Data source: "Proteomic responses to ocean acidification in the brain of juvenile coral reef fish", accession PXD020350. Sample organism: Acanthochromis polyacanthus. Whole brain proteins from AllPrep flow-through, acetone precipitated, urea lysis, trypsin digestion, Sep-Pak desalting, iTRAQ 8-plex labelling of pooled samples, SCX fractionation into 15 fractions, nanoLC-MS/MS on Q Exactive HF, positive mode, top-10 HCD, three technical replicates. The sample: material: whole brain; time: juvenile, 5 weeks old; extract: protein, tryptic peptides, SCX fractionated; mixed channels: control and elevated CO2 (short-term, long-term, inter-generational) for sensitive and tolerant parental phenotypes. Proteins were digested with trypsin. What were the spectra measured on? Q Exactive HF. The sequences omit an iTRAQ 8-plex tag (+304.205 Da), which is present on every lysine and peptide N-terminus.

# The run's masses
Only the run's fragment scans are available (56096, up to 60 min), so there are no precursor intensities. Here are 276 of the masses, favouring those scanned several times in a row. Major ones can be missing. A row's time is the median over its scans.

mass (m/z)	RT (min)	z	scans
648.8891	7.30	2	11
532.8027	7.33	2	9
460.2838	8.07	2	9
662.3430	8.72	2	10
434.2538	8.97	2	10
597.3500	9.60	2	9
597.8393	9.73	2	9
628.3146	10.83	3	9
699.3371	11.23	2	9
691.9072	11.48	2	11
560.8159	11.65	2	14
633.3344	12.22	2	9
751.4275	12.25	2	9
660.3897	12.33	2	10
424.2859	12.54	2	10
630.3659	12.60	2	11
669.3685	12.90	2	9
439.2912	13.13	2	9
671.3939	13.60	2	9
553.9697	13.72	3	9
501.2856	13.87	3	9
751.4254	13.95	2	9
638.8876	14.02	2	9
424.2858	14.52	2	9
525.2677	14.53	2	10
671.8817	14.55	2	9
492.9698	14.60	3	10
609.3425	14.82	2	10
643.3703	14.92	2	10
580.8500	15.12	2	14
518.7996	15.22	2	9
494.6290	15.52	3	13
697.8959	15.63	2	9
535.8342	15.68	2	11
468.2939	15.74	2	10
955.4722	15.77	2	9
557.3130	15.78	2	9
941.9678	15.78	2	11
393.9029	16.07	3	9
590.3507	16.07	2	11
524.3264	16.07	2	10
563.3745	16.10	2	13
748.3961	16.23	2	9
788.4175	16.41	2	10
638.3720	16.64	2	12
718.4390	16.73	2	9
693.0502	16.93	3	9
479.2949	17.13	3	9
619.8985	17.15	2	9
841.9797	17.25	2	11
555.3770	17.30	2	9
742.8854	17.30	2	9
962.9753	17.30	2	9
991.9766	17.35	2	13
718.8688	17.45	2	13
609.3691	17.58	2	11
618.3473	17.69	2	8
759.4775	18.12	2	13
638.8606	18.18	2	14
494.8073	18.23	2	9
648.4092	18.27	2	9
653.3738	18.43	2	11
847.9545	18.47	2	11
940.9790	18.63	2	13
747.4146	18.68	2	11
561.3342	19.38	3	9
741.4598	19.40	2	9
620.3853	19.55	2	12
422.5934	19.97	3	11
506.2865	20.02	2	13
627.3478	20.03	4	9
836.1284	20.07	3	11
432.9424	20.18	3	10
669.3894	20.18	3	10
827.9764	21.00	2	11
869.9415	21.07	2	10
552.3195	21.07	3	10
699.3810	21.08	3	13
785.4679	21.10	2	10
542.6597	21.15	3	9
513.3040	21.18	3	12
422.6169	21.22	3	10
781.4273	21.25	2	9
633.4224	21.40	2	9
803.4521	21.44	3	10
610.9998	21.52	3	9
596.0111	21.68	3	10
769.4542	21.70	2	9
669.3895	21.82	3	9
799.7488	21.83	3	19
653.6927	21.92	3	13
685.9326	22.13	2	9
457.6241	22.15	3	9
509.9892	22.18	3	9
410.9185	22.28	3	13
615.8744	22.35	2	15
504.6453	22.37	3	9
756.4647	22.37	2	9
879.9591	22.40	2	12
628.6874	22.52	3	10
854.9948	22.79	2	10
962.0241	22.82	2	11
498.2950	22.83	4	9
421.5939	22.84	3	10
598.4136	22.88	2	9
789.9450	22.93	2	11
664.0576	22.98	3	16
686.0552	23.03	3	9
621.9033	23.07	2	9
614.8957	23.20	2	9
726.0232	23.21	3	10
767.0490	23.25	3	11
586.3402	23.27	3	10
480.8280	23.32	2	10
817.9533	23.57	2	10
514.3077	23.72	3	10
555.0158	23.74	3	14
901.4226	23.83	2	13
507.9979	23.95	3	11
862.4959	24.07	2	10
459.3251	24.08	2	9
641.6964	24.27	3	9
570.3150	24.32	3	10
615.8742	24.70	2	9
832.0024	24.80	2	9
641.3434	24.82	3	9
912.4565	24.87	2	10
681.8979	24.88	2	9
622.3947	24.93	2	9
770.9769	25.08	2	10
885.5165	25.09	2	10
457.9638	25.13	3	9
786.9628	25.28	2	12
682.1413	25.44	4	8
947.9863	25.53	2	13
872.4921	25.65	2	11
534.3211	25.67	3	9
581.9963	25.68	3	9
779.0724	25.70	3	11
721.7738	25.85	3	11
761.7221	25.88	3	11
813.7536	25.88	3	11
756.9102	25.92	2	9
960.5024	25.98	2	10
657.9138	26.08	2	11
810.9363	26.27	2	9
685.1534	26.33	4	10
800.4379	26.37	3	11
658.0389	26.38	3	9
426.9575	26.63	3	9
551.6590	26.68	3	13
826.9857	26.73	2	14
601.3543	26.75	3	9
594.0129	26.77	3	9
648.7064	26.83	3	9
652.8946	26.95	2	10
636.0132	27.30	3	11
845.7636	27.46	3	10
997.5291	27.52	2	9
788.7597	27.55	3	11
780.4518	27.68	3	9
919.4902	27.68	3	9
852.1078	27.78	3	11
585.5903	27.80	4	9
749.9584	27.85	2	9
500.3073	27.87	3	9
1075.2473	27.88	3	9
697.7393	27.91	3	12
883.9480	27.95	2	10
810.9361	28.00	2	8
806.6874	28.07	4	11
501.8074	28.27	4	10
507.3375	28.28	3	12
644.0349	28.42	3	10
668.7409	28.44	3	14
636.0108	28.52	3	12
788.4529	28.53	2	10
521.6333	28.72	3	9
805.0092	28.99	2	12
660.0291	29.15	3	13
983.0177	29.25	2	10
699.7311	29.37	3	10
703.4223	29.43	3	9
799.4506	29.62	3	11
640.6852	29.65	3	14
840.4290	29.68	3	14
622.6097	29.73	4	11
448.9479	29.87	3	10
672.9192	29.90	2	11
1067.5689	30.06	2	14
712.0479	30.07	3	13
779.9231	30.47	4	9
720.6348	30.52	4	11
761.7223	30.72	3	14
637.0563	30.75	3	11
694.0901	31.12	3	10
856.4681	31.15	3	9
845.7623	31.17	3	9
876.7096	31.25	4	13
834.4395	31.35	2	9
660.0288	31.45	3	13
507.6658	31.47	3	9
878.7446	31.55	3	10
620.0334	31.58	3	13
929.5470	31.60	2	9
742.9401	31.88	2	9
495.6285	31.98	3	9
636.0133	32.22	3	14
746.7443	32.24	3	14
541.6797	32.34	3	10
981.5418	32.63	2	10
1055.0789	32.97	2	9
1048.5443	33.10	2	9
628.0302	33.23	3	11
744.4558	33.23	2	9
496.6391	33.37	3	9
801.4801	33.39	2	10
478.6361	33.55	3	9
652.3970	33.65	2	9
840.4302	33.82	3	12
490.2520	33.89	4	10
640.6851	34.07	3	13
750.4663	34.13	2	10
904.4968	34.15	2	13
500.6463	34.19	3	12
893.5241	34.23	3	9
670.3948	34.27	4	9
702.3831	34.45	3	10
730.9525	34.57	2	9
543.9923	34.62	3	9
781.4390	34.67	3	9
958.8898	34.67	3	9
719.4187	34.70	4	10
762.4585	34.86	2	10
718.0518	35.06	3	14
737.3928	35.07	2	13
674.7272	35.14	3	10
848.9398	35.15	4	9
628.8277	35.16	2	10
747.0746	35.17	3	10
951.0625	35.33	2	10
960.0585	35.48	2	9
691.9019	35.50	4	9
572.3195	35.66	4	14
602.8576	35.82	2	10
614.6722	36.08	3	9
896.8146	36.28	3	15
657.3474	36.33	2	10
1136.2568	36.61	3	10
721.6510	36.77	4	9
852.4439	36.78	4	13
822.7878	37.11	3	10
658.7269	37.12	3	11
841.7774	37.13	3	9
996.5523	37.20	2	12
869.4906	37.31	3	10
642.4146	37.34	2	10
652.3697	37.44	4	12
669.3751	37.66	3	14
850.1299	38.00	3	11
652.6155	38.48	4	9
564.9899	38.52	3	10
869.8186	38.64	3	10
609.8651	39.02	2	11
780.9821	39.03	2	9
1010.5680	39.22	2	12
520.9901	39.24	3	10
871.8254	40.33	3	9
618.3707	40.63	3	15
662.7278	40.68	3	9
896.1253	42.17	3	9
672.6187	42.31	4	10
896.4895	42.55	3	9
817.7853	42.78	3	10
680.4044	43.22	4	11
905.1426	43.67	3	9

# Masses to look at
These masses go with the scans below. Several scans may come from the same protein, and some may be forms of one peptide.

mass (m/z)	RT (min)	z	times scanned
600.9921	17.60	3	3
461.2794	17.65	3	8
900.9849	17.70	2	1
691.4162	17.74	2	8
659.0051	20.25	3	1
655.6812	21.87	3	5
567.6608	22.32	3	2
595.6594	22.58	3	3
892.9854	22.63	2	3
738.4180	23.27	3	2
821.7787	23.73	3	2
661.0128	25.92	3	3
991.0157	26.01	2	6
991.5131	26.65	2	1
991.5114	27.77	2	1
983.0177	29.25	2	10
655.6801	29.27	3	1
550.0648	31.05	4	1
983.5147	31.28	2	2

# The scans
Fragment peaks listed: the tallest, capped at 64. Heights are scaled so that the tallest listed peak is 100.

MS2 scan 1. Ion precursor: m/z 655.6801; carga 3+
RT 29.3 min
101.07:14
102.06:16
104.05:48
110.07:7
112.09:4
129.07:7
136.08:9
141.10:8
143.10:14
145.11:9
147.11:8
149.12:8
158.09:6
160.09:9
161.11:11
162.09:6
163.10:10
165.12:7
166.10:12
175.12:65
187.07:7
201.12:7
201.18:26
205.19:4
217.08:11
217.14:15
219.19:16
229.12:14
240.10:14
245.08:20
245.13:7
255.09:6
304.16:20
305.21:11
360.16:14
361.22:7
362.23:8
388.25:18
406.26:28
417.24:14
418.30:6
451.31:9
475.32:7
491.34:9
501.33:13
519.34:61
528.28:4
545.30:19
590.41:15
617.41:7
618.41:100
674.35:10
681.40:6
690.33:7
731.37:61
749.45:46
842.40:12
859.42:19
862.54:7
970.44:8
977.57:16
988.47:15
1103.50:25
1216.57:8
Candidates: {"TLVMLDEQGEQLER": 0.99}
Source protein: Multifunctional fusion protein (A0A3Q1FBZ5)
Ions assigned: immonium Q 101.07; immonium E 102.06; immonium M 104.05; immonium R-NH3 112.09; y1-NH3 158.09; y1 175.12; internal GE 187.07; internal LD-CO 201.12; internal DE-CO 217.08; internal ML-CO 217.14; internal LD 229.12; internal DE 245.08; internal ML 245.13; y2 304.16; cleaved tag 305.21; internal MLD 360.16; b1 406.26; y3 417.24; a2 491.34; b2-H2O 501.33; b2 519.34; y4-NH3 528.28; y4 545.30; a3 590.41; b3 618.41; y5 674.35; y6 731.37; b4 749.45; y7-NH3 842.40; y7 859.42; b5 862.54; y8-H2O 970.44; b6 977.57; y8 988.47; y9 1103.50; y10 1216.57

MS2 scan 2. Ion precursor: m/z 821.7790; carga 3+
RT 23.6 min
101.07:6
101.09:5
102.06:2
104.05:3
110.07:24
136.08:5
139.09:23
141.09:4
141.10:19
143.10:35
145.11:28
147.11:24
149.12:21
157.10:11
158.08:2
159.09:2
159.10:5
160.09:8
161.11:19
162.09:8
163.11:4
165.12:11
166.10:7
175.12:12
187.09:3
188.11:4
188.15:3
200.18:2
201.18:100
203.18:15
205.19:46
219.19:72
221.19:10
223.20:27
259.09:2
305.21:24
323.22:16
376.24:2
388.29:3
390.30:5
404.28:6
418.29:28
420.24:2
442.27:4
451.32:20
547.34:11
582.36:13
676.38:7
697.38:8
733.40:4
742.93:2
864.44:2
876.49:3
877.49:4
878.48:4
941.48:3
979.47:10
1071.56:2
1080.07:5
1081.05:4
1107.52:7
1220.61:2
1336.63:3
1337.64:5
Candidates: {"IEEGMDQINKDMK": 0.99}
Source protein: Multifunctional fusion protein (A0A3Q1FBZ5)
Ions assigned: immonium Q 101.07; immonium E 102.06; immonium M 104.05; cleaved tag 305.21; a1 390.30; b1 418.29; y1 451.32; b2 547.34; y2 582.36; b3 676.38; y3 697.38; b4 733.40; y7 2+ 742.93; b5 864.44; b11 2+ 941.48; b6 979.47; b7 1107.52; b8 1220.61

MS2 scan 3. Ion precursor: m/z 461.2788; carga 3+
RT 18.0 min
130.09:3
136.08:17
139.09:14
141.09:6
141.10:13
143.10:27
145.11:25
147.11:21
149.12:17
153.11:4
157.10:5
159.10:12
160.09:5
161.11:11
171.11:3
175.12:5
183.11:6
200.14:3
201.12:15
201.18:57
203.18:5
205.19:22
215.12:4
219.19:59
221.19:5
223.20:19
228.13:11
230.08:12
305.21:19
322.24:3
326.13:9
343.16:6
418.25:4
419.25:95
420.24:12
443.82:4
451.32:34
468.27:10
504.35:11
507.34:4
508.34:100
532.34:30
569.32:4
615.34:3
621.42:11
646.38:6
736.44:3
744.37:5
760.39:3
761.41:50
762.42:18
Candidates: {"NLNDLGK": 0.99}
Source protein: Multifunctional fusion protein (A0A3Q1FBZ5)
Ions assigned: internal LG 171.11; internal LN 228.13; internal ND 230.08; cleaved tag 305.21; internal LND 343.16; b1 419.25; y1 451.32; a2 504.35; y2 508.34; b2 532.34; y3 621.42; b3 646.38; y4 736.44; b4-NH3 744.37; b4 761.41

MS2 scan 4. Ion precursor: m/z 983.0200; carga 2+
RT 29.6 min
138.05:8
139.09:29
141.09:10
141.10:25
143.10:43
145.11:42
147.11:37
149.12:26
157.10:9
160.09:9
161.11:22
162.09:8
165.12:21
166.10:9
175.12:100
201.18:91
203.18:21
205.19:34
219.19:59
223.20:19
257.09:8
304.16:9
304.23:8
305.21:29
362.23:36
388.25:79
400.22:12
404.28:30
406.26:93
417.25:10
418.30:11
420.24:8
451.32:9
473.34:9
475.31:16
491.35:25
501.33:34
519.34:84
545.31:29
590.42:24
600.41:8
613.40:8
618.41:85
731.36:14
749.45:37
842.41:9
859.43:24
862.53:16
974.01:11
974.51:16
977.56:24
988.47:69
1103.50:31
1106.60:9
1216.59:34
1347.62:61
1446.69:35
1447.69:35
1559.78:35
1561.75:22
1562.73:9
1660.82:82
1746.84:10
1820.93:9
Same neutral mass as scan 1, at another charge and at about the same time. Recurring here: scan 1's y2, y3, y4, y6, y7, y8, y9 and y10.
Candidates: {"TLVMLDEQGEQLER": 0.99}
Source protein: Multifunctional fusion protein (A0A3Q1FBZ5)
Ions assigned: y1 175.12; y2 304.16; cleaved tag 305.21; y3-NH3 400.22; b1 406.26; y3 417.25; a2 491.35; b2-H2O 501.33; b2 519.34; y4 545.31; a3 590.42; b3-H2O 600.41; b3 618.41; y6 731.36; b4 749.45; y7-NH3 842.41; y7 859.43; b5 862.53; parent-H2O 2+ 974.01; parent-NH3 2+ 974.51; b6 977.56; y8 988.47; y9 1103.50; b7 1106.60; y10 1216.59; y11 1347.62; y12 1446.69; y12 isotope 1447.69; y13 1559.78

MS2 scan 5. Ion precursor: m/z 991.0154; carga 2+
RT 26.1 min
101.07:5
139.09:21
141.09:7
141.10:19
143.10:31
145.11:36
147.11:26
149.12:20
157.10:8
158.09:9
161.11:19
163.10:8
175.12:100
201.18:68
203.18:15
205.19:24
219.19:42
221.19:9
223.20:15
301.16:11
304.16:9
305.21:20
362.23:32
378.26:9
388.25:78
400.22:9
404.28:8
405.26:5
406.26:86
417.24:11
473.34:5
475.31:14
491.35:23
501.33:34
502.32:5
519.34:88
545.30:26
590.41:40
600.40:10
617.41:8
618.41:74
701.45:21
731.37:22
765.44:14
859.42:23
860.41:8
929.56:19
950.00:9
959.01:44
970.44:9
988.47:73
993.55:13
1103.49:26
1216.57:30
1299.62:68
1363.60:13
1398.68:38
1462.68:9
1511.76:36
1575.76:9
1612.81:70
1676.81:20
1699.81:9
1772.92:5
Relative to scan 4, the neutral mass is about 15.99 Da heavier. Recurring here: that scan's y2, y3, y4, y6, y7, y8, y9 and y10. Moved by the same mass: scan 4's b4 to 765.44, b6 to 993.55, y11 to 1363.60, y12 to 1462.68, y13 to 1575.76.
Candidates: {"TLVM[Oxidation]LDEQGEQLER": 0.99}
Source protein: Multifunctional fusion protein (A0A3Q1FBZ5)
Ions assigned: immonium Q 101.07; y1-NH3 158.09; y1 175.12; y2 304.16; a1 378.26; y3-NH3 400.22; b1 406.26; y3 417.24; a2 491.35; b2-H2O 501.33; b2 519.34; y4 545.30; a3 590.41; b3-H2O 600.40; b3 618.41; b4-CH4SO 701.45; y6 731.37; b4 765.44; y7 859.42; b6-CH4SO 929.56; parent-CH4SO 2+ 959.01; y8-H2O 970.44; y8 988.47; b6 993.55; y9 1103.49; y10 1216.57; y11-CH4SO 1299.62; y11 1363.60; y12-CH4SO 1398.68; y12 1462.68; y13-CH4SO 1511.76; y13 1575.76

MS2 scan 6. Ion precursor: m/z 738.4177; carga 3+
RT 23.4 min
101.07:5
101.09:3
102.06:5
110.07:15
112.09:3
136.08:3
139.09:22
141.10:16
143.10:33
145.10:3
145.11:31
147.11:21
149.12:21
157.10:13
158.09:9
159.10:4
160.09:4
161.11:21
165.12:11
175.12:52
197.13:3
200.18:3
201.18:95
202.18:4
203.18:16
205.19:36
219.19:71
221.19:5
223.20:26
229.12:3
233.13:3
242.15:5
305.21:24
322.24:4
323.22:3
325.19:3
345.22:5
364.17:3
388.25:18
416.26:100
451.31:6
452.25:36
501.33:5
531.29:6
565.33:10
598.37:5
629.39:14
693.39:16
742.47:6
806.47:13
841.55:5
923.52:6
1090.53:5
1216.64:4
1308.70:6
Candidates: {"M[Oxidation]LQLVEESKDAGIR": 0.99}
Source protein: Multifunctional fusion protein (A0A3Q1FBZ5)
Ions assigned: immonium Q 101.07; immonium E 102.06; immonium R-NH3 112.09; y1-NH3 158.09; y1 175.12; internal AGI 242.15; cleaved tag 305.21; y3 345.22; y4 416.26; b1 452.25; b2-CH4SO 501.33; y5 531.29; b2 565.33; b3-CH4SO 629.39; b3 693.39; b4-CH4SO 742.47; b4 806.47; b5-CH4SO 841.55; y9 1308.70

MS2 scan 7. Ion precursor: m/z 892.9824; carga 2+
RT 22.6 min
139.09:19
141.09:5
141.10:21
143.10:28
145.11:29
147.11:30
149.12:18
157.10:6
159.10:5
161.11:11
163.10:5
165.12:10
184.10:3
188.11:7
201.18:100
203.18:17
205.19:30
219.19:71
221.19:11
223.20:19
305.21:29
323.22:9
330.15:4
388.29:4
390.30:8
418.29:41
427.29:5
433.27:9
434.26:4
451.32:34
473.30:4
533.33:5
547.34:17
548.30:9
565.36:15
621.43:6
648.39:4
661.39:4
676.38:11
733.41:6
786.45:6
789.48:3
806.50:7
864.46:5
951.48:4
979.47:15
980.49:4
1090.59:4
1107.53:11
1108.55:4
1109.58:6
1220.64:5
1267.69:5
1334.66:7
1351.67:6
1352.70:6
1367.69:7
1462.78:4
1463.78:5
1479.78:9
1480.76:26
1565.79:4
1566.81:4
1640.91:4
Relative to scan 2, the neutral mass is about 678.36 Da lighter. Shared peaks include that scan's b2, b3, b4, b5, b6, b7, b8 and y1.
Candidates: {"IEEGMDQINK": 0.99}
Source protein: Multifunctional fusion protein (A0A3Q1FBZ5)
Ions assigned: cleaved tag 305.21; a1 390.30; b1 418.29; y1 451.32; b2 547.34; y2 565.36; a3 648.39; b3 676.38; b4 733.41; y4-NH3 789.48; y4 806.50; b5 864.46; a6 951.48; b6 979.47; b7 1107.53; y7 1109.58; b8 1220.64; b9 1334.66; y9 1367.69

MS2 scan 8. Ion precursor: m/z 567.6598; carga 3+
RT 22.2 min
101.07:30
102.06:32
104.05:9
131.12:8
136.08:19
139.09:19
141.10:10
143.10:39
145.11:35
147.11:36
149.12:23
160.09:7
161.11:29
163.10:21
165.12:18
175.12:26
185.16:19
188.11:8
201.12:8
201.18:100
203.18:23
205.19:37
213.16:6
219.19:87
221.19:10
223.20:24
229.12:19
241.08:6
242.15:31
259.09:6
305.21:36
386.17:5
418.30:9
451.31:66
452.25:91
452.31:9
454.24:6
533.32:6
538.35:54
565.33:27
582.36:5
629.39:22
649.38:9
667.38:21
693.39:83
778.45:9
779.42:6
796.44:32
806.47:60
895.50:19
Compared with scan 6, this peptide measures about 512.27 Da lighter. The peaks in common include that scan's b1, b2, b3 and b4. Moved by the same mass: that scan's y9 to 796.44 (y4 here).
Candidates: {"M[Oxidation]LQLVEESK": 0.99}
Source protein: Multifunctional fusion protein (A0A3Q1FBZ5)
Ions assigned: immonium Q 101.07; immonium E 102.06; immonium M 104.05; cleaved tag 305.21; y1 451.31; b1 452.25; y2 538.35; b2 565.33; b3-CH4SO 629.39; y3-H2O 649.38; y3 667.38; b3 693.39; y4 796.44; b4 806.47; y5 895.50

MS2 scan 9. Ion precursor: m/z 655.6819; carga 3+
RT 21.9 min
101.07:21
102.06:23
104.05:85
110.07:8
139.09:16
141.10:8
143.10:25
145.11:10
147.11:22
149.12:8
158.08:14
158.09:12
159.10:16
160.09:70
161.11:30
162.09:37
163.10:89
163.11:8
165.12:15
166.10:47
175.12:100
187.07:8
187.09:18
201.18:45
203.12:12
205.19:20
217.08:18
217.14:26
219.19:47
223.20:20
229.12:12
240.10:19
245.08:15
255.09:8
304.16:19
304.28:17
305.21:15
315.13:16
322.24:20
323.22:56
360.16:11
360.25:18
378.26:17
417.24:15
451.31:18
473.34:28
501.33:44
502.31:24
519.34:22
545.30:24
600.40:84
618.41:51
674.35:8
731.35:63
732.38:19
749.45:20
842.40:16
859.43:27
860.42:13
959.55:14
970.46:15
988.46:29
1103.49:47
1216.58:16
Same neutral mass as scan 4, at another charge, but 8 min earlier. Shared peaks include that scan's y1, y2, y3, y4, y7, y8, y9 and y10.
Candidates: {"TLVMLDEQGEQLER": 0.99}
Source protein: Multifunctional fusion protein (A0A3Q1FBZ5)
Ions assigned: immonium Q 101.07; immonium E 102.06; immonium M 104.05; y1-NH3 158.09; y1 175.12; y2 304.16; cleaved tag 305.21; internal EQG 315.13; internal MLD 360.16; a1 378.26; y3 417.24; b2-H2O 501.33; b2 519.34; y4 545.30; b3-H2O 600.40; b3 618.41; y5 674.35; b4 749.45; y7-NH3 842.40; y7 859.43; b6-H2O 959.55; y8-H2O 970.46; y8 988.46; y9 1103.49; y10 1216.58

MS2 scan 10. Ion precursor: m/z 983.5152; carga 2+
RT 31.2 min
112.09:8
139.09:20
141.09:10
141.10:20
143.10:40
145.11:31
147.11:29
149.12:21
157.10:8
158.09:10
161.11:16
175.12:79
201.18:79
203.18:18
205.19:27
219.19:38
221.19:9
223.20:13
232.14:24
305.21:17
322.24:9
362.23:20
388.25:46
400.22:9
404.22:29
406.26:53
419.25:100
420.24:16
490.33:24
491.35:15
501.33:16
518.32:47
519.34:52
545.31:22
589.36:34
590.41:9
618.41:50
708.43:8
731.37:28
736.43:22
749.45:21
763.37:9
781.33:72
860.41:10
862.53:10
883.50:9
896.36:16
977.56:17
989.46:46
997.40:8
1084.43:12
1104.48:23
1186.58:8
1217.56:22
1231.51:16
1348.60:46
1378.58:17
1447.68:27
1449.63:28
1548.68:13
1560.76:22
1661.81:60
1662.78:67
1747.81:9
Compared with scan 4, the neutral mass is about 0.99 Da heavier. Shared peaks include that scan's b2, b3, b4, b5, b6, y1, y4 and y6. Moved by the same mass: scan 4's y7 to 860.41, y8 to 989.46, y9 to 1104.48, y10 to 1217.56, y11 to 1348.60.
Candidates: {"TLVMLDEQ[Deamidated]GEQLER": 0.98}
Source protein: Multifunctional fusion protein (A0A3Q1FBZ5)
Ions assigned: immonium R-NH3 112.09; y1-NH3 158.09; y1 175.12; cleaved tag 305.21; y3-NH3 400.22; b1 406.26; a2 491.35; b2-H2O 501.33; b2 519.34; y4 545.31; a3 590.41; b3 618.41; y6 731.37; b4 749.45; y7 860.41; b5 862.53; b6 977.56; y8 989.46; y9 1104.48; y10 1217.56; y11 1348.60; y12 1447.68; y13 1560.76

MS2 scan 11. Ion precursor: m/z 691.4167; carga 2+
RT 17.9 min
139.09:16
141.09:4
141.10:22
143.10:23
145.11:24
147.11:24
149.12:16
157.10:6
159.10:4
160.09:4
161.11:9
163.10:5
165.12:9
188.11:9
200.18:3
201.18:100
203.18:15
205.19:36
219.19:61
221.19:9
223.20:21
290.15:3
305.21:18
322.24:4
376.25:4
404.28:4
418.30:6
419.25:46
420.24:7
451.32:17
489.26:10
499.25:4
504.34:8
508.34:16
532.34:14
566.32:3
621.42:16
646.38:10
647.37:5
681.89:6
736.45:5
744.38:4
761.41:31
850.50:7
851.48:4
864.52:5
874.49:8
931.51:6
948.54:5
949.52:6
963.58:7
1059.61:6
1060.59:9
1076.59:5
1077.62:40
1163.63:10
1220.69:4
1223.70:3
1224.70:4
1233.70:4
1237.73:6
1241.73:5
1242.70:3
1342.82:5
Same neutral mass as scan 3, at another charge and at about the same time. Recurring here: that scan's b1, b2, b3, b4, y1, y2, y3 and y4.
Candidates: {"NLNDLGK": 0.99}
Source protein: Multifunctional fusion protein (A0A3Q1FBZ5)
Ions assigned: cleaved tag 305.21; b1 419.25; y1 451.32; a2 504.34; y2 508.34; b2 532.34; y3 621.42; b3 646.38; y4 736.45; b4-NH3 744.38; b4 761.41; y5 850.50; b5 874.49; b6 931.51; y6 963.58

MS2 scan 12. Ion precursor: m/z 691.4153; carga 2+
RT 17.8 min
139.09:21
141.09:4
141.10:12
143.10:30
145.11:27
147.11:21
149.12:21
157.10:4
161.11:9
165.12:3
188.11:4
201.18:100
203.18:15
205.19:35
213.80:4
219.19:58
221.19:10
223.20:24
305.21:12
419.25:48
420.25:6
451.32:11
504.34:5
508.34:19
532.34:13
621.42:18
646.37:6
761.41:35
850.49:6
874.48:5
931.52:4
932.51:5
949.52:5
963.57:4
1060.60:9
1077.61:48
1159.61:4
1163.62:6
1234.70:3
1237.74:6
Same neutral mass as scan 3, in a different charge state and at about the same time. The peaks in common include scan 3's b1, b2, b3, b4, y1, y2 and y3.
Candidates: {"NLNDLGK": 0.99}
Source protein: Multifunctional fusion protein (A0A3Q1FBZ5)
Ions assigned: cleaved tag 305.21; b1 419.25; y1 451.32; a2 504.34; y2 508.34; b2 532.34; y3 621.42; b3 646.37; b4 761.41; y5 850.49; b5 874.48; b6 931.52; y6 963.57

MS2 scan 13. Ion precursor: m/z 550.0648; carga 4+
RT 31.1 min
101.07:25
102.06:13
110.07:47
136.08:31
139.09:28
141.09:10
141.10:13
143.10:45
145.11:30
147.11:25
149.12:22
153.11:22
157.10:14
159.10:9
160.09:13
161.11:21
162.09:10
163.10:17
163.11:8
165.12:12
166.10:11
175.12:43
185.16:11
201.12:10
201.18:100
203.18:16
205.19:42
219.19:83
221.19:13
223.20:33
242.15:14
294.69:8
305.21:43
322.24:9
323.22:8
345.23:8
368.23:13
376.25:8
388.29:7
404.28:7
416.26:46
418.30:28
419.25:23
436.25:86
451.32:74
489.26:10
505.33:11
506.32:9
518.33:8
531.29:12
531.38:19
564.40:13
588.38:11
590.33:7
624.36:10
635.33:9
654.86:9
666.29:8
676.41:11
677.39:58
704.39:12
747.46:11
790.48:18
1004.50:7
Relative to scan 6, the neutral mass is about 16.00 Da lighter. Recurring here: scan 6's y1, y3, y4 and y5. Moved by the same mass: scan 6's b1 to 436.25, b3 to 677.39, b4 to 790.48.
Candidates: {"MLQLVEESKDAGIR": 0.99}
Source protein: Multifunctional fusion protein (A0A3Q1FBZ5)
Ions assigned: immonium Q 101.07; immonium E 102.06; y1 175.12; internal AGI 242.15; y3 345.23; y4 416.26; b1 436.25; y5 531.29; y8 2+ 590.33; y9 2+ 654.86; b3 677.39; y10 2+ 704.39; b4 790.48

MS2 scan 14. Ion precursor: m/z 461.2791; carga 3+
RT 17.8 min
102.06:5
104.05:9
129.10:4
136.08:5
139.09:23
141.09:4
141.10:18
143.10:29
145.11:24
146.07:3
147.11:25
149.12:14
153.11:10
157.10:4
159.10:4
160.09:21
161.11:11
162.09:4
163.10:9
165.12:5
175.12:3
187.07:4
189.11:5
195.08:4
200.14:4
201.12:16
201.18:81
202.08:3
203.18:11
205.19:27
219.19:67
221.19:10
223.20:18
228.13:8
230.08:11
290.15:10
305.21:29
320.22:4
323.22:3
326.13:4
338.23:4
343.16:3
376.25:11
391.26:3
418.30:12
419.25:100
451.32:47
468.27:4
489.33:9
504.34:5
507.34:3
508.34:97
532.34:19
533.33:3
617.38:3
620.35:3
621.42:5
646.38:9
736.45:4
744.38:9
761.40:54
The same neutral mass as scan 12, at another charge and at about the same time. The peaks in common include that scan's b1, b2, b3, b4, y1, y2 and y3.
Candidates: {"NLNDLGK": 0.99}
Source protein: Multifunctional fusion protein (A0A3Q1FBZ5)
Ions assigned: cleaved tag 305.21; internal LND 343.16; a1 391.26; b1 419.25; y1 451.32; a2 504.34; y2 508.34; b2 532.34; y3 621.42; b3 646.38; y4 736.45; b4-NH3 744.38; b4 761.40

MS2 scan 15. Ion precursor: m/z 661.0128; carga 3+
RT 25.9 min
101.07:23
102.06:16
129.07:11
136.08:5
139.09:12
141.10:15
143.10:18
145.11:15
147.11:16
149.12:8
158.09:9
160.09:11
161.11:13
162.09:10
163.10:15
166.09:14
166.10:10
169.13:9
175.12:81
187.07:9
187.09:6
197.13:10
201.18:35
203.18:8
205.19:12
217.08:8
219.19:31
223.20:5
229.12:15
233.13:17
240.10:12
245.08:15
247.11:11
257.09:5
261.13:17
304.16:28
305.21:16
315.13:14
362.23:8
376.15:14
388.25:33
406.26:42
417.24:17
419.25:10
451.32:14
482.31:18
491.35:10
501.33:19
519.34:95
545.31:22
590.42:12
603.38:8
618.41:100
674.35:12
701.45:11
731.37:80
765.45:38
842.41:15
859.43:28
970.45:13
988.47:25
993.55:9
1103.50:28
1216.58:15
The same neutral mass as scan 5, in a different charge state and at about the same time. The peaks in common include that scan's y2, y3, y4, y6, y7, y8, y9 and y10.
Candidates: {"TLVM[Oxidation]LDEQGEQLER": 0.99}
Source protein: Multifunctional fusion protein (A0A3Q1FBZ5)
Ions assigned: immonium Q 101.07; immonium E 102.06; y1-NH3 158.09; y1 175.12; internal GE 187.07; internal DE-CO 217.08; internal LD 229.12; internal M[Oxidation]L-CO 233.13; internal DE 245.08; internal VM[Oxidation] 247.11; internal M[Oxidation]L 261.13; y2 304.16; cleaved tag 305.21; internal EQG 315.13; internal M[Oxidation]LD 376.15; b1 406.26; y3 417.24; a2 491.35; b2-H2O 501.33; b2 519.34; y4 545.31; a3 590.42; b3 618.41; y5 674.35; b4-CH4SO 701.45; y6 731.37; b4 765.45; y7-NH3 842.41; y7 859.43; y8-H2O 970.45; y8 988.47; b6 993.55; y9 1103.50; y10 1216.58

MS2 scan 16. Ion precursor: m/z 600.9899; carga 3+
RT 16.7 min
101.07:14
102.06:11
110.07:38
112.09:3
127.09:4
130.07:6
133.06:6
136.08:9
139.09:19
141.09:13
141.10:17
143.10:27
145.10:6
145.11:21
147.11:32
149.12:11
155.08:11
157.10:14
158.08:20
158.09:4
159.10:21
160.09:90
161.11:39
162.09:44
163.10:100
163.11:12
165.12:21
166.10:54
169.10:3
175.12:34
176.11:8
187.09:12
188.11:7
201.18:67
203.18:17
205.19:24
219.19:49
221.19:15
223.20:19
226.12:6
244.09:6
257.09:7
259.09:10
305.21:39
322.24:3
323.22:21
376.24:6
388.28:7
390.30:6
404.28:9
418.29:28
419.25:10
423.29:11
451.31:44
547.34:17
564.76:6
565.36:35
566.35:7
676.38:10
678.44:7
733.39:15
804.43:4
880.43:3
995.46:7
Against scan 7, this peptide measures about 16.00 Da heavier. Recurring here: scan 7's b1, b2, b3, b4, y1 and y2. Shifted by that mass: that scan's b6 to 995.46.
Candidates: {"IEEGM[Oxidation]DQINK": 0.90}
Source protein: Multifunctional fusion protein (A0A3Q1FBZ5)
Ions assigned: immonium Q 101.07; immonium E 102.06; cleaved tag 305.21; a1 390.30; b1 418.29; y1 451.31; b2 547.34; y2 565.36; b3 676.38; y3 678.44; b4 733.39; b5 880.43; b6 995.46

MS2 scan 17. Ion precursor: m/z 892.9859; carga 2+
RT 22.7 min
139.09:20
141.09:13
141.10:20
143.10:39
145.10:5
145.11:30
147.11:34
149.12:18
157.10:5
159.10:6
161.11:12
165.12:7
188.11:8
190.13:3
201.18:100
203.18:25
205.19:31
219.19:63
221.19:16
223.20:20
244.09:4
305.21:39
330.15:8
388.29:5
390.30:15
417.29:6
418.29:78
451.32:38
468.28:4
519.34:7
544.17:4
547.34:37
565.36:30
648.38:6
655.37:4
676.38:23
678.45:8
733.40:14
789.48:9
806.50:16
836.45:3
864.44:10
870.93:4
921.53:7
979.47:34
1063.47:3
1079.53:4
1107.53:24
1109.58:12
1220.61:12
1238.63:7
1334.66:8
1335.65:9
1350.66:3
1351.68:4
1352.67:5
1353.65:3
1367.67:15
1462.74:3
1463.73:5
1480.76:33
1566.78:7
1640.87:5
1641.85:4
Same precursor as scan 7 and at about the same time. The peaks in common include that scan's b7, b8, b9, y1, y2, y4, y7 and y9.
Candidates: {"IEEGMDQINK": 0.99}
Source protein: Multifunctional fusion protein (A0A3Q1FBZ5)
Ions assigned: cleaved tag 305.21; a1 390.30; b1 418.29; y1 451.32; a2 519.34; b2 547.34; y2 565.36; a3 648.38; b3 676.38; y3 678.45; b4 733.40; y4-NH3 789.48; y4 806.50; a5 836.45; b5 864.44; y5 921.53; b6 979.47; a7 1079.53; b7 1107.53; y7 1109.58; b8 1220.61; y8 1238.63; b9 1334.66; y9-NH3 1350.66; y9 1367.67

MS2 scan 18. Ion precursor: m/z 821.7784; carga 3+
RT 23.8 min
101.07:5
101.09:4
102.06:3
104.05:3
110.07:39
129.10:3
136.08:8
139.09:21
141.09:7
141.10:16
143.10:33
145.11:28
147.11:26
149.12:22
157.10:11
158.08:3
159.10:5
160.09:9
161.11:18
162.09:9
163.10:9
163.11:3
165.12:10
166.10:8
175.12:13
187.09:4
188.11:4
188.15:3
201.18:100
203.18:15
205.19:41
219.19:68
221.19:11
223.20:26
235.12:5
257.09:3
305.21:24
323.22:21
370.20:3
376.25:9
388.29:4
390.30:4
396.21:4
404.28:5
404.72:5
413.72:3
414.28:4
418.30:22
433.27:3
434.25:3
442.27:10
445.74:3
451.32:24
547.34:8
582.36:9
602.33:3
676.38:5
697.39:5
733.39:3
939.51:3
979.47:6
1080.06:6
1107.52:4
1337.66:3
Same precursor as scan 2 and at about the same time. Recurring here: scan 2's b2, b3, b4, b6, b7, y1, y2 and y3.
Candidates: {"IEEGMDQINKDMK": 0.90}
Source protein: Multifunctional fusion protein (A0A3Q1FBZ5)
Ions assigned: immonium Q 101.07; immonium E 102.06; immonium M 104.05; cleaved tag 305.21; a1 390.30; b1 418.30; y1 451.32; b2 547.34; y2 582.36; b3 676.38; y3 697.39; b4 733.39; b6 979.47; b7 1107.52

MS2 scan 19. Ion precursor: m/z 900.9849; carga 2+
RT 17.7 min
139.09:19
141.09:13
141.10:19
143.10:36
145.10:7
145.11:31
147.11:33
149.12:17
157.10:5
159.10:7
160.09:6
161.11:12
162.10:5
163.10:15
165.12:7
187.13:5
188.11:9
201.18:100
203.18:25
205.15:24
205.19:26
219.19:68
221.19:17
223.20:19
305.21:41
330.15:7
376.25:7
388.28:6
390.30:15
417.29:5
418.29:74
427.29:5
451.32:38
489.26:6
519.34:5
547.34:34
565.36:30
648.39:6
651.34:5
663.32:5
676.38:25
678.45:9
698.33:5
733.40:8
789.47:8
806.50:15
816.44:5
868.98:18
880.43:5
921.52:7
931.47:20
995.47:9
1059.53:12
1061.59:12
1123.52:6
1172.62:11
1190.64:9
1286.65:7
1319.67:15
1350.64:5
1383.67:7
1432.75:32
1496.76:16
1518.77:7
Same neutral mass as scan 16, in a different charge state. Recurring here: scan 16's b2, b3, b4, b5, b6, y1, y2 and y3.
Candidates: {"IEEGM[Oxidation]DQINK": 0.99}
Source protein: Multifunctional fusion protein (A0A3Q1FBZ5)
Ions assigned: cleaved tag 305.21; a1 390.30; b1 418.29; y1 451.32; a2 519.34; b2 547.34; y2 565.36; a3 648.39; b3 676.38; y3 678.45; b4 733.40; y4-NH3 789.47; y4 806.50; b5-CH4SO 816.44; parent-CH4SO 2+ 868.98; b5 880.43; y5 921.52; b6-CH4SO 931.47; b6 995.47; b7-CH4SO 1059.53; y7-CH4SO 1061.59; b7 1123.52; b9-CH4SO 1286.65; y9-CH4SO 1319.67; b9 1350.64; y9 1383.67

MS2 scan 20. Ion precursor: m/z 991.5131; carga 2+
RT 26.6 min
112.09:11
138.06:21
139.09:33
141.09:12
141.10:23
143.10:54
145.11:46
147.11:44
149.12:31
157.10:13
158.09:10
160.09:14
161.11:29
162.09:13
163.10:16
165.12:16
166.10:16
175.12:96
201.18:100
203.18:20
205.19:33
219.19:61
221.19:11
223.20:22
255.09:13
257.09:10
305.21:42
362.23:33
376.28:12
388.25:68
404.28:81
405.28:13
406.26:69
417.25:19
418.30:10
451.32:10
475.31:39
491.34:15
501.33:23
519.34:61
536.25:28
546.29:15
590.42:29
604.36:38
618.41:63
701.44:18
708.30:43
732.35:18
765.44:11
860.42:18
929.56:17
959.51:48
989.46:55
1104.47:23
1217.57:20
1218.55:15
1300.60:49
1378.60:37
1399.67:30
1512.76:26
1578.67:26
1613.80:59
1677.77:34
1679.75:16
Compared with scan 15, this peptide measures about 1.00 Da heavier. Recurring here: that scan's b1, b2, b3, b4, y1 and y3. Shifted by that mass: that scan's y4 to 546.29, y6 to 732.35, y7 to 860.42, y8 to 989.46, y9 to 1104.47.
Candidates: {"TLVM[Oxidation]LDEQGEQ[Deamidated]LER": 0.98}
Source protein: Multifunctional fusion protein (A0A3Q1FBZ5)
Ions assigned: immonium R-NH3 112.09; y1-NH3 158.09; y1 175.12; cleaved tag 305.21; b1 406.26; y3 417.25; a2 491.34; b2-H2O 501.33; b2 519.34; y4 546.29; a3 590.42; b3 618.41; y6 732.35; b4 765.44; y7 860.42; b6-CH4SO 929.56; parent-CH4SO 2+ 959.51; y8 989.46; y9 1104.47; y10 1217.57; y11-CH4SO 1300.60; y12-CH4SO 1399.67; y13-CH4SO 1512.76

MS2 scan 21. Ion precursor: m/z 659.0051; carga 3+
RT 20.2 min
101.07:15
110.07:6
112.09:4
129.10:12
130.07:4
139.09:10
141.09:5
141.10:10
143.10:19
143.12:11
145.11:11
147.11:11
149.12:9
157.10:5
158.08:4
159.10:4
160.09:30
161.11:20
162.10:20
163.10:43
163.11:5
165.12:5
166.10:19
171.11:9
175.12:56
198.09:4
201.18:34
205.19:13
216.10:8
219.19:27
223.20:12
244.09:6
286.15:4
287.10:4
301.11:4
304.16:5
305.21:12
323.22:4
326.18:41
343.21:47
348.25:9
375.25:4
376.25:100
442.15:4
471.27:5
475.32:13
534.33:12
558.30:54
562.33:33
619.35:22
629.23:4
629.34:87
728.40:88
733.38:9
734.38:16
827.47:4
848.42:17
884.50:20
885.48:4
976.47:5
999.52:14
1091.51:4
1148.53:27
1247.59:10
Candidates: {"AWGN[Deamidated]NQDGVVASQPAR": 0.70, "AWGNN[Deamidated]QDGVVASQPAR": 0.30}
The site of the modification is ambiguous.
Source protein: Multifunctional fusion protein (A0A3Q1FBZ5)
Ions assigned for the leading candidate: immonium Q 101.07; immonium R-NH3 112.09; internal GV-CO 129.10; internal VA-CO 143.12; internal GV 157.10; internal VA 171.11; y1 175.12; internal SQ-H2O 198.09; internal SQ 216.10; internal QD 244.09; internal GN[Deamidated]N 287.10; internal QDG 301.11; y3-NH3 326.18; y3 343.21; a1 348.25; b1 376.25; y4 471.27; a2 534.33; y5 558.30; b2 562.33; b3 619.35; y6 629.34; y7 728.40; b4 734.38; y8 827.47; b5 848.42; y9 884.50; b6 976.47; y10 999.52; b7 1091.51; b8 1148.53; b9 1247.59

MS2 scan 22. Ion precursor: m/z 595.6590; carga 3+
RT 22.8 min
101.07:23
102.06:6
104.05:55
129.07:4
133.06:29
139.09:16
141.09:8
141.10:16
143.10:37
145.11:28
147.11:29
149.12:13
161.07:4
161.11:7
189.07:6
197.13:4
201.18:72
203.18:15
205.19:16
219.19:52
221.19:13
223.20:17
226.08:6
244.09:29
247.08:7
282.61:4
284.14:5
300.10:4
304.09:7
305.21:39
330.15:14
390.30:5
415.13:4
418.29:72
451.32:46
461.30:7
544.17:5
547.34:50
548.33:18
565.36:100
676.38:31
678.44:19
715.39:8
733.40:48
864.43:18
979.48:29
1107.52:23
Same neutral mass as scan 17, at another charge and at about the same time. Recurring here: that scan's b3, b4, b5, b6, b7, y1, y2 and y3.
Candidates: {"IEEGMDQINK": 0.99}
Source protein: Multifunctional fusion protein (A0A3Q1FBZ5)
Ions assigned: immonium Q 101.07; immonium E 102.06; immonium M 104.05; internal GM-CO 161.07; internal GM 189.07; internal DQ 244.09; internal MD 247.08; internal GMD 304.09; cleaved tag 305.21; a1 390.30; b1 418.29; y1 451.32; b2 547.34; y2-NH3 548.33; y2 565.36; b3 676.38; y3 678.44; b4-H2O 715.39; b4 733.40; b5 864.43; b6 979.48; b7 1107.52

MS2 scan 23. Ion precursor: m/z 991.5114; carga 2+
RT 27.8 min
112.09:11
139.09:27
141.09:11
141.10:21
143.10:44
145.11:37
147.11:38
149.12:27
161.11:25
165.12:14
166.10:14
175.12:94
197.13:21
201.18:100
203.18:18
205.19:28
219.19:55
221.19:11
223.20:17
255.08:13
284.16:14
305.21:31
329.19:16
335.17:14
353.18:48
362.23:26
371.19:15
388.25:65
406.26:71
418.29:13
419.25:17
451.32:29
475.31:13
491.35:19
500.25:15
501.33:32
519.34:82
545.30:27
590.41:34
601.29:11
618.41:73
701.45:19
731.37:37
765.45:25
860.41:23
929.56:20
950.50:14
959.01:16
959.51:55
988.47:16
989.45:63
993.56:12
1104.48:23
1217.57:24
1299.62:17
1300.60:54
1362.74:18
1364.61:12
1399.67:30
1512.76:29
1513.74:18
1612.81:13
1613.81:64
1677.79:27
Same precursor as scan 20. A modification may sit on another residue here, which would move the fragments between the two sites. Shared peaks include that scan's b2, b3, b4, y1, y7, y8, y9 and y10.
Candidates: {"TLVM[Oxidation]LDEQ[Deamidated]GEQLER": 0.99}
Source protein: Multifunctional fusion protein (A0A3Q1FBZ5)
Ions assigned: immonium R-NH3 112.09; y1 175.12; cleaved tag 305.21; internal EQL-H2O 353.18; internal EQL 371.19; b1 406.26; a2 491.35; b2-H2O 501.33; b2 519.34; y4 545.30; a3 590.41; b3 618.41; b4-CH4SO 701.45; y6 731.37; b4 765.45; y7 860.41; b6-CH4SO 929.56; parent-CH4SO 2+ 959.51; y8 989.45; b6 993.56; y9 1104.48; y10 1217.57; y11-CH4SO 1300.60; y11 1364.61; y12-CH4SO 1399.67; y13-CH4SO 1512.76

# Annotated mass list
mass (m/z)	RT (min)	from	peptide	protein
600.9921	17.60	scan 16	IEEGM[Oxidation]DQINK	Multifunctional fusion protein (A0A3Q1FBZ5)
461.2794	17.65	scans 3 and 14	NLNDLGK	Multifunctional fusion protein (A0A3Q1FBZ5)
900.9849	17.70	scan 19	IEEGM[Oxidation]DQINK	Multifunctional fusion protein (A0A3Q1FBZ5)
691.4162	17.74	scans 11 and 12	NLNDLGK	Multifunctional fusion protein (A0A3Q1FBZ5)
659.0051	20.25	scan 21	AWGN[Deamidated]NQDGVVASQPAR (site uncertain)	Multifunctional fusion protein (A0A3Q1FBZ5)
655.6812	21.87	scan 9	TLVMLDEQGEQLER	Multifunctional fusion protein (A0A3Q1FBZ5)
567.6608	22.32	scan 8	M[Oxidation]LQLVEESK	Multifunctional fusion protein (A0A3Q1FBZ5)
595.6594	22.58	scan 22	IEEGMDQINK	Multifunctional fusion protein (A0A3Q1FBZ5)
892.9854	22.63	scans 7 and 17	IEEGMDQINK	Multifunctional fusion protein (A0A3Q1FBZ5)
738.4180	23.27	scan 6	M[Oxidation]LQLVEESKDAGIR	Multifunctional fusion protein (A0A3Q1FBZ5)
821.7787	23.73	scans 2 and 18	IEEGMDQINKDMK	Multifunctional fusion protein (A0A3Q1FBZ5)
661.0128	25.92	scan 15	TLVM[Oxidation]LDEQGEQLER	Multifunctional fusion protein (A0A3Q1FBZ5)
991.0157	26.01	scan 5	TLVM[Oxidation]LDEQGEQLER	Multifunctional fusion protein (A0A3Q1FBZ5)
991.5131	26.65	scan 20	TLVM[Oxidation]LDEQGEQ[Deamidated]LER	Multifunctional fusion protein (A0A3Q1FBZ5)
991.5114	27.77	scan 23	TLVM[Oxidation]LDEQ[Deamidated]GEQLER	Multifunctional fusion protein (A0A3Q1FBZ5)
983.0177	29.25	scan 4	TLVMLDEQGEQLER	Multifunctional fusion protein (A0A3Q1FBZ5)
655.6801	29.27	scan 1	TLVMLDEQGEQLER	Multifunctional fusion protein (A0A3Q1FBZ5)
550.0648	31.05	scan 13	MLQLVEESKDAGIR	Multifunctional fusion protein (A0A3Q1FBZ5)
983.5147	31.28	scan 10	TLVMLDEQ[Deamidated]GEQLER	Multifunctional fusion protein (A0A3Q1FBZ5)

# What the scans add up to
- Scans 1, 2, 3, 4, 5, 6, 7, 8, 9, 10, 11, 12, 13, 14, 15, 16, 17, 18, 19, 20, 21, 22 and 23: 7 peptides of Multifunctional fusion protein (A0A3Q1FBZ5). These scans cover residues 32-72, 77-83 and 102-117 of its 204 residues.